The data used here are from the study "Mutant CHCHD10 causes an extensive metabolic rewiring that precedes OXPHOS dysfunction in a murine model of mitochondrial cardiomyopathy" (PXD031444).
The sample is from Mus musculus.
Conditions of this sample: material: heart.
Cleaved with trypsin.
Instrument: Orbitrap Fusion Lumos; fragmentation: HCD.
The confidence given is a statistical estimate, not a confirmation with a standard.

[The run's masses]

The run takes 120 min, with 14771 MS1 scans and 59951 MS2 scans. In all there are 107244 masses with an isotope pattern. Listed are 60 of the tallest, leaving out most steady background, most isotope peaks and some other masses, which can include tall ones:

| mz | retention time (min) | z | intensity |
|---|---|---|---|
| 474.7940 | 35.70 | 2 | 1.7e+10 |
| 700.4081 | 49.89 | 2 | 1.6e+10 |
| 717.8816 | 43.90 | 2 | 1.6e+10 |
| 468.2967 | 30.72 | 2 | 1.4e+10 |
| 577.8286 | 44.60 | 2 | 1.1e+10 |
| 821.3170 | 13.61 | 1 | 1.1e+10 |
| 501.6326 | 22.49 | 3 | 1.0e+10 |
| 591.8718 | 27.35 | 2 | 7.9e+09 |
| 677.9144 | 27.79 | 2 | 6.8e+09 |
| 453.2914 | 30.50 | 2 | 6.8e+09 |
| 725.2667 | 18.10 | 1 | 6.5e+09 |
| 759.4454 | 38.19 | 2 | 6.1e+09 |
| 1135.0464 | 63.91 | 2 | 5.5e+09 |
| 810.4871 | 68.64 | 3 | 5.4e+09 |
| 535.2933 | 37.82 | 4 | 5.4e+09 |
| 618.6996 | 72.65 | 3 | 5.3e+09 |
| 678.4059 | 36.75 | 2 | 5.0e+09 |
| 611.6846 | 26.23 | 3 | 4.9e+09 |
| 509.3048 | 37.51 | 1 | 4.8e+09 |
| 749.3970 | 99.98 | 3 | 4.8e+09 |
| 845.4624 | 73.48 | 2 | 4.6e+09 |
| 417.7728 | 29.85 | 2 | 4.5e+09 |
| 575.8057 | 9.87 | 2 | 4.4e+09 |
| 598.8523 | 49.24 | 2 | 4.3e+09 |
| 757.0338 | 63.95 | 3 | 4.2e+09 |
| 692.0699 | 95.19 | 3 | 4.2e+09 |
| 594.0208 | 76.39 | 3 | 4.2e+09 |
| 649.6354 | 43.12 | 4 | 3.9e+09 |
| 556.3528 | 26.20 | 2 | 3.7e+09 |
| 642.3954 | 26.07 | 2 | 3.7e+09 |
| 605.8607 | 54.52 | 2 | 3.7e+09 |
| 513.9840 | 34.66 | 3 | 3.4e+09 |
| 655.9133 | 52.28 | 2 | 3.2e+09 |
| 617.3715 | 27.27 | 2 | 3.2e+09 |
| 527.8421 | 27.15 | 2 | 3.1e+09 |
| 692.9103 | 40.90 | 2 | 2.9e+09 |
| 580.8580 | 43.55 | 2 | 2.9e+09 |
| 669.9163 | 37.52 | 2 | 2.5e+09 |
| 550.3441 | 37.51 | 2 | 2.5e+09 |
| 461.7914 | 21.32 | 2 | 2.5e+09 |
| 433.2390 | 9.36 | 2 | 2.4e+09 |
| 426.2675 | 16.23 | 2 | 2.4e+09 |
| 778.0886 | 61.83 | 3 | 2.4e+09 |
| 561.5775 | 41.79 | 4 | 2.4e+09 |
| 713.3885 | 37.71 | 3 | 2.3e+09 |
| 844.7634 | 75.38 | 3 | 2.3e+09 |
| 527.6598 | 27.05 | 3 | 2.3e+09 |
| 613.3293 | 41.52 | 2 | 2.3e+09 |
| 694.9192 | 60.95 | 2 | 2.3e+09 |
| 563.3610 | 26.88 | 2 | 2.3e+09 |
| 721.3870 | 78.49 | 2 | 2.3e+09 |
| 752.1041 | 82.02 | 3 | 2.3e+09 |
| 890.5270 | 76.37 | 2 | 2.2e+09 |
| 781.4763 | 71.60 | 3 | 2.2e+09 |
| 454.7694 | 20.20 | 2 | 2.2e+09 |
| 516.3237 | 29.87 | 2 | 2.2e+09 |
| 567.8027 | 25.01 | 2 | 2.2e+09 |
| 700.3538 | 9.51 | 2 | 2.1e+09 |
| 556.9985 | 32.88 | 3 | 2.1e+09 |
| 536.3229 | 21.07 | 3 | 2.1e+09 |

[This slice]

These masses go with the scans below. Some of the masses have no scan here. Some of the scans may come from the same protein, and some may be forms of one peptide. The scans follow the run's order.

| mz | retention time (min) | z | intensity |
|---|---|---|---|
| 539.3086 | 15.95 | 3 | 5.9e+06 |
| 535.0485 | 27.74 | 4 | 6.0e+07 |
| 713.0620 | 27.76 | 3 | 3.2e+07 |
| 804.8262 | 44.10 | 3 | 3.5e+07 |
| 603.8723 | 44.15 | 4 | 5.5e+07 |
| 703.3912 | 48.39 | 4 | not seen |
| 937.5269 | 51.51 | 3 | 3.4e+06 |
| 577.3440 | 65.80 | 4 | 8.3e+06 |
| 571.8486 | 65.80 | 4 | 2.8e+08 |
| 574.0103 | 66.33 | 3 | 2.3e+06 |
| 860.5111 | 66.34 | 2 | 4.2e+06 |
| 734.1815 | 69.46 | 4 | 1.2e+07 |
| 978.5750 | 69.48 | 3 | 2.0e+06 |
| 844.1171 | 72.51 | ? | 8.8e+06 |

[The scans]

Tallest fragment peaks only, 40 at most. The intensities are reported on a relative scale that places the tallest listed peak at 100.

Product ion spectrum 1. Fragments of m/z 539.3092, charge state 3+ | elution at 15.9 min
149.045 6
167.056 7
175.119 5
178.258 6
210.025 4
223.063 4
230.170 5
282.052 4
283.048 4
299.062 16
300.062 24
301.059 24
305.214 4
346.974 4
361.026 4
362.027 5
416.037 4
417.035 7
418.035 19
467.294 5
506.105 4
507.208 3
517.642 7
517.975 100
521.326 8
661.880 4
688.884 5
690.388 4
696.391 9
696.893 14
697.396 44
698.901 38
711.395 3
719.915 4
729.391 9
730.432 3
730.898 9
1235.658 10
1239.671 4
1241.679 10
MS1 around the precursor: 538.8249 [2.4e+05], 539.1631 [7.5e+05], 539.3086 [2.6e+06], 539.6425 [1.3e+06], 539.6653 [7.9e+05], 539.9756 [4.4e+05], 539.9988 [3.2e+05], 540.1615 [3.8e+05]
Leading candidate: [TMTpro]-NAESVK[TMTpro]GM[Oxidation]R
Reliability: 60%
From: Myosin-6 (Myh6, Q02566) (or a close relative), if the peptide is right
Annotated peaks: 175.119 -> y1, 305.214 -> whole tag, 517.975 -> precursor-CH4SO^3+

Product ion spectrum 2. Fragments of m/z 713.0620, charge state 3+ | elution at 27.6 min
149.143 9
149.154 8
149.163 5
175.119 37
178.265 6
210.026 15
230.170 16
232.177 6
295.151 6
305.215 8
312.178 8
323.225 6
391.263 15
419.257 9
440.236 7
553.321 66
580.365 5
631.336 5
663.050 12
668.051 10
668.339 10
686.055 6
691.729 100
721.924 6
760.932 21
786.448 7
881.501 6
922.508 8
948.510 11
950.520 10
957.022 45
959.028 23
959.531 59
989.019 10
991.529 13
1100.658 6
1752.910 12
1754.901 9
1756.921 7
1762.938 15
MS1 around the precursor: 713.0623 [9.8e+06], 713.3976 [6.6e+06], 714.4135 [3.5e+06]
Leading candidate: [TMTpro]-NM[Oxidation]EQTIK[TMTpro]DLQHR
Reliability: 99%
From: Myosin-6 (Myh6, Q02566) (or a close relative)
Annotated peaks: 175.119 -> y1, 295.151 -> y2-NH3, 305.215 -> whole tag, 312.178 -> y2, 391.263 -> a1, 419.257 -> b1, 440.236 -> y3, 553.321 -> y4, 631.336 -> b3-CH4SO, 668.339 -> y5, 691.729 -> precursor-CH4SO^3+, 721.924 -> y9^2+, 786.448 -> y10^2+, 1100.658 -> y6

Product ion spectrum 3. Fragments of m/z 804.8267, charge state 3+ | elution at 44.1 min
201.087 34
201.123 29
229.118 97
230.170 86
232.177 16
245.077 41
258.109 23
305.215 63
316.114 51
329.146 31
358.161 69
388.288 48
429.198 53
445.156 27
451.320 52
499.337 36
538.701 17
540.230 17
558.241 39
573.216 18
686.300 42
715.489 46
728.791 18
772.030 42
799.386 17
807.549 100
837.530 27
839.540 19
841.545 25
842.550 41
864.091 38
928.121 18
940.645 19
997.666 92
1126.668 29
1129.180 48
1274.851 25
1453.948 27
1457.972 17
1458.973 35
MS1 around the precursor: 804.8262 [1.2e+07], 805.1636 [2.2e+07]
Leading candidate: LDEAEQLALK[TMTpro]GGK[TMTpro]K[TMTpro]
Reliability: 50%
Also possible: LDEAEQIALK[TMTpro]GGK[TMTpro]K[TMTpro] (prob. 50%)
From: Myosin-6 (Myh6, Q02566) (or a close relative)
Annotated peaks, taking the likeliest candidate: 201.087 -> int(EA), 201.123 -> a2, 229.118 -> b2, 245.077 -> int(DE), 258.109 -> int(EQ), 305.215 -> whole tag, 316.114 -> int(DEA), 329.146 -> int(AEQ), 358.161 -> b3, 429.198 -> b4, 445.156 -> int(DEAE), 451.320 -> y1, 499.337 -> y4^2+, 540.230 -> b5-H2O, 558.241 -> b5, 686.300 -> b6, 715.489 -> y5^2+, 728.791 -> y12^3+, 772.030 -> y6^2+, 799.386 -> b7, 807.549 -> y7^2+, 864.091 -> y8^2+, 928.121 -> y9^2+, 940.645 -> y3, 997.666 -> y4

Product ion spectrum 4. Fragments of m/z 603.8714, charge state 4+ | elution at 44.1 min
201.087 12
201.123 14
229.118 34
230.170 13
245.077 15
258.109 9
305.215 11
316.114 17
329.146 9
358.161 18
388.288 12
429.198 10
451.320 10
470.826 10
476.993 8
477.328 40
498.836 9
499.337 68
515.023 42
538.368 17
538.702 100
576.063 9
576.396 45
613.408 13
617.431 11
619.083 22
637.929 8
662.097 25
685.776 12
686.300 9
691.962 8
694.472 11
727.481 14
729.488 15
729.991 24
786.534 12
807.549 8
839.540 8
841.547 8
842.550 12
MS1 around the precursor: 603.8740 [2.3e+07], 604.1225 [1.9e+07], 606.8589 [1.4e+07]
Leading candidate: LDEAEQLALK[TMTpro]GGK[TMTpro]K[TMTpro]
Reliability: 50%
Also possible: LDEAEQIALK[TMTpro]GGK[TMTpro]K[TMTpro] (prob. 50%)
From: Myosin-6 (Myh6, Q02566) (or a close relative)
Annotated peaks, taking the likeliest candidate: 201.087 -> int(EA), 201.123 -> a2, 229.118 -> b2, 245.077 -> int(DE), 258.109 -> int(EQ), 305.215 -> whole tag, 316.114 -> int(DEA), 329.146 -> int(AEQ), 358.161 -> b3, 429.198 -> b4, 451.320 -> y1, 470.826 -> y3^2+, 477.328 -> y5^3+, 499.337 -> y4^2+, 515.023 -> y6^3+, 538.702 -> y7^3+, 576.396 -> y8^3+, 617.431 -> int(ALK[TMTpro]), 619.083 -> y9^3+, 662.097 -> y10^3+, 685.776 -> y11^3+, 686.300 -> b6, 807.549 -> y7^2+

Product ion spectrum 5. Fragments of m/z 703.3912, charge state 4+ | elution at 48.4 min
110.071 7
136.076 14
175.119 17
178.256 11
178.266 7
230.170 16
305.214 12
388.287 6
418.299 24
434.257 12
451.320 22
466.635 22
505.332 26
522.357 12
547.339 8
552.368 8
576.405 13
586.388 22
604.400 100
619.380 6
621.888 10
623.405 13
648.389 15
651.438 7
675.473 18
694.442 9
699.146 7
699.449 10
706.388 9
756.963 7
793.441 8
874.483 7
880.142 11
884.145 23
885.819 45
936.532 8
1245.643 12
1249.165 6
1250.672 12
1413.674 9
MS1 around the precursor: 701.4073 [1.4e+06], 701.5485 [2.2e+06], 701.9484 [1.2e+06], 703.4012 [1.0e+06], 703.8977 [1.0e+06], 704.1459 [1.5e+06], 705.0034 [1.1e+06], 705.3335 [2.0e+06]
Leading candidate: [TMTpro]-ELTYQTEEDK[TMTpro]K[TMTpro]NLMR
Reliability: 90%
From: Myosin-6 (Myh6, Q02566)
Annotated peaks: 136.076 -> Y immonium, 175.119 -> y1, 305.214 -> whole tag, 434.257 -> b1, 466.635 -> y6^3+, 547.339 -> b2, 648.389 -> b3, 699.449 -> y6^2+, 756.963 -> y7^2+, 793.441 -> b4-H2O, 936.532 -> y10^2+, 1413.674 -> b9

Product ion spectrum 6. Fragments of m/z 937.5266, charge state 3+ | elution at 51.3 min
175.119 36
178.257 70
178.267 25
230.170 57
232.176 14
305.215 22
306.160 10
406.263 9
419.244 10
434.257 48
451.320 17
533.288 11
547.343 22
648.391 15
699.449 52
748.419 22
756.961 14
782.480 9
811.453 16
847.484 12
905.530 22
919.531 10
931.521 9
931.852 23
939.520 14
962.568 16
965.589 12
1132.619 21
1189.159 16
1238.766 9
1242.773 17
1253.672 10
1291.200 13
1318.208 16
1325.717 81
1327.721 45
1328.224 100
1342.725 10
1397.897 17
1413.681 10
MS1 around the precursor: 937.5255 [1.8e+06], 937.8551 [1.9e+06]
Same neutral mass as scan 5, at another charge, but 3 min later. Shared peaks include that scan's b1, b2, b3, b9, y1, y6^2+ and y7^2+.
Leading candidate: [TMTpro]-ELTYQTEEDK[TMTpro]K[TMTpro]NLMR
Reliability: 99%
From: Myosin-6 (Myh6, Q02566)
Annotated peaks: 175.119 -> y1, 305.215 -> whole tag, 306.160 -> y2, 406.263 -> a1, 419.244 -> y3, 434.257 -> b1, 533.288 -> y4, 547.343 -> b2, 648.391 -> b3, 699.449 -> y6^2+, 756.961 -> y7^2+, 811.453 -> b4, 931.521 -> precursor-H2O^3+, 931.852 -> precursor-NH3^3+, 939.520 -> b5, 965.589 -> y5, 1132.619 -> y13^2+, 1189.159 -> y14^2+, 1397.897 -> y6, 1413.681 -> b9

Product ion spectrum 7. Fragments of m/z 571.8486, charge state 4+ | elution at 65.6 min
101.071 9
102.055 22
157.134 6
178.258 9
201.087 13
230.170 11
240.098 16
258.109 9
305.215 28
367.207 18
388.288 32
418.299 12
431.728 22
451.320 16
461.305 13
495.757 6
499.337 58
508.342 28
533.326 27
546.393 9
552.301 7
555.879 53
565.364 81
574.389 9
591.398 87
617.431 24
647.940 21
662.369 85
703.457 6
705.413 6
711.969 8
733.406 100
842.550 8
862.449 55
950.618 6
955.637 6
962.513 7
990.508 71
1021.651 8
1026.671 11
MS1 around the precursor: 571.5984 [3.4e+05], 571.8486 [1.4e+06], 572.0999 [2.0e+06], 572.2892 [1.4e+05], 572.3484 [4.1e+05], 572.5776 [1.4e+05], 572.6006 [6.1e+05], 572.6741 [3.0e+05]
Leading candidate: [TMTpro]-LDEAEQLALK[TMTpro]GGK[TMTpro]
Reliability: 50%
Also possible: [TMTpro]-LDEAEQIALK[TMTpro]GGK[TMTpro] (prob. 50%)
From: Myosin-6 (Myh6, Q02566) (or a close relative)
Annotated peaks, taking the likeliest candidate: 101.071 -> Q immonium, 102.055 -> E immonium, 201.087 -> int(EA), 240.098 -> int(EQ-H2O), 258.109 -> int(EQ), 305.215 -> whole tag, 418.299 -> b1, 451.320 -> y1, 499.337 -> y4^2+, 508.342 -> y2, 533.326 -> b2, 546.393 -> int(LK[TMTpro]), 555.879 -> y5^2+, 565.364 -> y3, 591.398 -> y6^2+, 617.431 -> int(ALK[TMTpro]), 647.940 -> y7^2+, 662.369 -> b3, 703.457 -> y8-NH3^2+, 705.413 -> a4, 711.969 -> y8^2+, 733.406 -> b4, 862.449 -> b5, 962.513 -> a6, 990.508 -> b6

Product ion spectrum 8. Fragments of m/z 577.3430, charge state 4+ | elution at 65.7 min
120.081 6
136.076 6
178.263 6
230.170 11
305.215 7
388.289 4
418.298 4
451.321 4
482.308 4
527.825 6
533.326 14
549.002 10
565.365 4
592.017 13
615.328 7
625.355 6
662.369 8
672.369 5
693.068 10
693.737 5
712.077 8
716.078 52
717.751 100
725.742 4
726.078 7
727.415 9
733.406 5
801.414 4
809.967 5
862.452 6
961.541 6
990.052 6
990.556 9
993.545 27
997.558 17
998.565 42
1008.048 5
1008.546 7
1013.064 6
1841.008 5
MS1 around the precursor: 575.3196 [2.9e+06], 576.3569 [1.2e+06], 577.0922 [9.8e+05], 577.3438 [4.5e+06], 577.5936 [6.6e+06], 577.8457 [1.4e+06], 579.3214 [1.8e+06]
Leading candidate: no confident match

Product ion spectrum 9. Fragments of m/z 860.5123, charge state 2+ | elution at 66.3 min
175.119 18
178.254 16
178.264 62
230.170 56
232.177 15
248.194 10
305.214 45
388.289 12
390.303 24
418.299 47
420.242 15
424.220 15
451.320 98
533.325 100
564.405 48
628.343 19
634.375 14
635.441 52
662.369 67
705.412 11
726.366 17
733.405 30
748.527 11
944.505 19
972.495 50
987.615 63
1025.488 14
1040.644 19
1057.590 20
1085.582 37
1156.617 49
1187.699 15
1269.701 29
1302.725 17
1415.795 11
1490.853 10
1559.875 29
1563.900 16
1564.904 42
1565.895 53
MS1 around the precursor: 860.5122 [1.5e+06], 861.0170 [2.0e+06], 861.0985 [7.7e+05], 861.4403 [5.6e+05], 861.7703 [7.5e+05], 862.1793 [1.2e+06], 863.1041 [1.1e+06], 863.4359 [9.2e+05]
Leading candidate: [TMTpro]-LDEAE[Dehydrated]QLALK[TMTpro]
Reliability: 45%
Also possible: [TMTpro]-LDEAE[Dehydrated]QIALK[TMTpro] (prob. 45%)
From: Myosin-6 (Myh6, Q02566) (or a close relative)
Annotated peaks, taking the likeliest candidate: 305.214 -> whole tag, 390.303 -> a1, 418.299 -> b1, 424.220 -> int(AE[Dehydrated]QL), 451.320 -> y1, 533.325 -> b2, 564.405 -> y2, 634.375 -> a3, 635.441 -> y3, 662.369 -> b3, 705.412 -> a4, 733.405 -> b4, 748.527 -> y4, 944.505 -> a6, 972.495 -> b6, 987.615 -> y6, 1040.644 -> y7-H2O, 1057.590 -> a7, 1085.582 -> b7, 1156.617 -> b8, 1187.699 -> y8, 1269.701 -> b9, 1302.725 -> y9

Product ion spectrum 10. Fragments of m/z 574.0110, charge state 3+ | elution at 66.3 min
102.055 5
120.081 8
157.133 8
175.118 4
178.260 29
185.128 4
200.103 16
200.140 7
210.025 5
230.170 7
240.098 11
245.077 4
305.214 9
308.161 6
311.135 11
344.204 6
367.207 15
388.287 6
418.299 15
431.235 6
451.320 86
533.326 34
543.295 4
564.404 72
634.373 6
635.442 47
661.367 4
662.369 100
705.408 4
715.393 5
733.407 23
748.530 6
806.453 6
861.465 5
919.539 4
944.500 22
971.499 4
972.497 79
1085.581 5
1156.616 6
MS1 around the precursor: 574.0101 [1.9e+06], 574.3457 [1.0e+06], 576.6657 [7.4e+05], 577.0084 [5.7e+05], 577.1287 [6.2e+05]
Leading candidate: [TMTpro]-LDEAE[Dehydrated]QLALK[TMTpro]
Reliability: 40%
Also possible: [TMTpro]-LDEAE[Dehydrated]QIALK[TMTpro] (prob. 40%)
From: Myosin-6 (Myh6, Q02566) (or a close relative)
Annotated peaks, taking the likeliest candidate: 102.055 -> E immonium, 157.133 -> int(LA-CO), 185.128 -> int(LA), 240.098 -> int(E[Dehydrated]Q), 245.077 -> int(DE), 305.214 -> whole tag, 311.135 -> int(AE[Dehydrated]Q), 418.299 -> b1, 451.320 -> y1, 533.326 -> b2, 564.404 -> y2, 634.373 -> a3, 635.442 -> y3, 662.369 -> b3, 705.408 -> a4, 715.393 -> b4-H2O, 733.407 -> b4, 748.530 -> y4, 944.500 -> a6, 972.497 -> b6, 1085.581 -> b7, 1156.616 -> b8

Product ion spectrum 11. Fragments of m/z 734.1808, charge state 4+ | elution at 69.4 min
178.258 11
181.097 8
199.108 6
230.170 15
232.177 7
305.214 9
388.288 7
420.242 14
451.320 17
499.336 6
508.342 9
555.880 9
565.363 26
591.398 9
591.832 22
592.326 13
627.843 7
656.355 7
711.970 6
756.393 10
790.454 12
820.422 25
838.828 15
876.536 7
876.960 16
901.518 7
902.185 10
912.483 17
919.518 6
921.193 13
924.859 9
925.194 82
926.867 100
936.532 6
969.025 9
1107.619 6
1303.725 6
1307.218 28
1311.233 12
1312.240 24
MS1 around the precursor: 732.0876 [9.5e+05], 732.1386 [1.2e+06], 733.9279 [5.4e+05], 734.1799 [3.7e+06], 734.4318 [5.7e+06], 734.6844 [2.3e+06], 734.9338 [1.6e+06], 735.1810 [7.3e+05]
Leading candidate: [TMTpro]-DLQHRLDEAEQLALK[TMTpro]GGK[TMTpro]
Reliability: 50%
Also possible: [TMTpro]-DLQHRLDEAEQIALK[TMTpro]GGK[TMTpro] (prob. 50%)
From: Myosin-6 (Myh6, Q02566) (or a close relative)
Annotated peaks, taking the likeliest candidate: 305.214 -> whole tag, 420.242 -> b1, 451.320 -> y1, 499.336 -> y4^2+, 508.342 -> y2, 555.880 -> y5^2+, 565.363 -> y3, 591.398 -> y6^2+, 591.832 -> b7^2+, 656.355 -> b8^2+, 711.970 -> y8^2+, 756.393 -> b10^2+, 790.454 -> b15^3+, 820.422 -> b11^2+, 838.828 -> y17^3+, 876.536 -> y11^2+, 876.960 -> b12^2+, 912.483 -> b13^2+, 936.532 -> b5-H2O, 969.025 -> b14^2+

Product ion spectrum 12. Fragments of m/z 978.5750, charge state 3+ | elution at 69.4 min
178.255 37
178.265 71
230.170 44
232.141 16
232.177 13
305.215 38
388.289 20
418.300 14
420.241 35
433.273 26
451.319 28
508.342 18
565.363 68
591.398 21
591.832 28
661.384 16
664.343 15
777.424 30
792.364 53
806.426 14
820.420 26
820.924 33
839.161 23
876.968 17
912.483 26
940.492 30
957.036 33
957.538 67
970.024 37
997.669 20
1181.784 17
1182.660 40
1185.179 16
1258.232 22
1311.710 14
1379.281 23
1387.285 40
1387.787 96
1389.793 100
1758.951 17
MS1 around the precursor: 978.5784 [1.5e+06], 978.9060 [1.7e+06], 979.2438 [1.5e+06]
Leading candidate: [TMTpro]-DLQHRLDEAEQLALK[TMTpro]GGK[TMTpro]
Reliability: 50%
Also possible: [TMTpro]-DLQHRLDEAEQIALK[TMTpro]GGK[TMTpro] (prob. 50%)
From: Myosin-6 (Myh6, Q02566) (or a close relative)
Annotated peaks, taking the likeliest candidate: 305.215 -> whole tag, 420.241 -> b1, 451.319 -> y1, 508.342 -> y2, 565.363 -> y3, 591.398 -> y6^2+, 591.832 -> b7^2+, 661.384 -> b3, 820.420 -> b11^2+, 820.924 -> b11^2+ isotope, 876.968 -> b12^2+, 912.483 -> b13^2+, 997.669 -> y4, 1181.784 -> y6, 1182.660 -> b7, 1185.179 -> b15^2+, 1311.710 -> b8

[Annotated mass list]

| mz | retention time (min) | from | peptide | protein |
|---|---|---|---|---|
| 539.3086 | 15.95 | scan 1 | [TMTpro]-NAESVK[TMTpro]GM[Oxidation]R (uncertain) | Myh6 (or a close relative), if the peptide is right |
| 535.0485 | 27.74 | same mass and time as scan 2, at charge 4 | [TMTpro]-NM[Oxidation]EQTIK[TMTpro]DLQHR | Myh6 (or a close relative) |
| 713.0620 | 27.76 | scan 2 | [TMTpro]-NM[Oxidation]EQTIK[TMTpro]DLQHR | Myh6 (or a close relative) |
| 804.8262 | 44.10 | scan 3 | LDEAEQLALK[TMTpro]GGK[TMTpro]K[TMTpro] (I or L uncertain) | Myh6 (or a close relative) |
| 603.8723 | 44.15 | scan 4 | LDEAEQLALK[TMTpro]GGK[TMTpro]K[TMTpro] (I or L uncertain) | Myh6 (or a close relative) |
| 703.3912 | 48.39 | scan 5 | [TMTpro]-ELTYQTEEDK[TMTpro]K[TMTpro]NLMR | Myh6 |
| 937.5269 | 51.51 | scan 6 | [TMTpro]-ELTYQTEEDK[TMTpro]K[TMTpro]NLMR | Myh6 |
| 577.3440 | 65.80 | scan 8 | unknown | - |
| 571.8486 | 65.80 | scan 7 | [TMTpro]-LDEAEQLALK[TMTpro]GGK[TMTpro] (I or L uncertain) | Myh6 (or a close relative) |
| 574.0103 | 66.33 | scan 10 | [TMTpro]-LDEAE[Dehydrated]QLALK[TMTpro] (I or L uncertain) | Myh6 (or a close relative) |
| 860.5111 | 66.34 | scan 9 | [TMTpro]-LDEAE[Dehydrated]QLALK[TMTpro] (I or L uncertain) | Myh6 (or a close relative) |
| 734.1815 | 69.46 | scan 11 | [TMTpro]-DLQHRLDEAEQLALK[TMTpro]GGK[TMTpro] (I or L uncertain) | Myh6 (or a close relative) |
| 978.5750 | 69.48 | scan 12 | [TMTpro]-DLQHRLDEAEQLALK[TMTpro]GGK[TMTpro] (I or L uncertain) | Myh6 (or a close relative) |
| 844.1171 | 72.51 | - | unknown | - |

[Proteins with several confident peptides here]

- Scans 2, 3, 4, 5, 6, 7, 9, 10, 11 and 12: 6 peptides of Myosin-6 (Myh6, Q02566). These scans cover residues 1787-1812 and 1851-1865 of its 1938 residues. 5 of the peptides could also come from a close relative. Scan 1 may belong here too.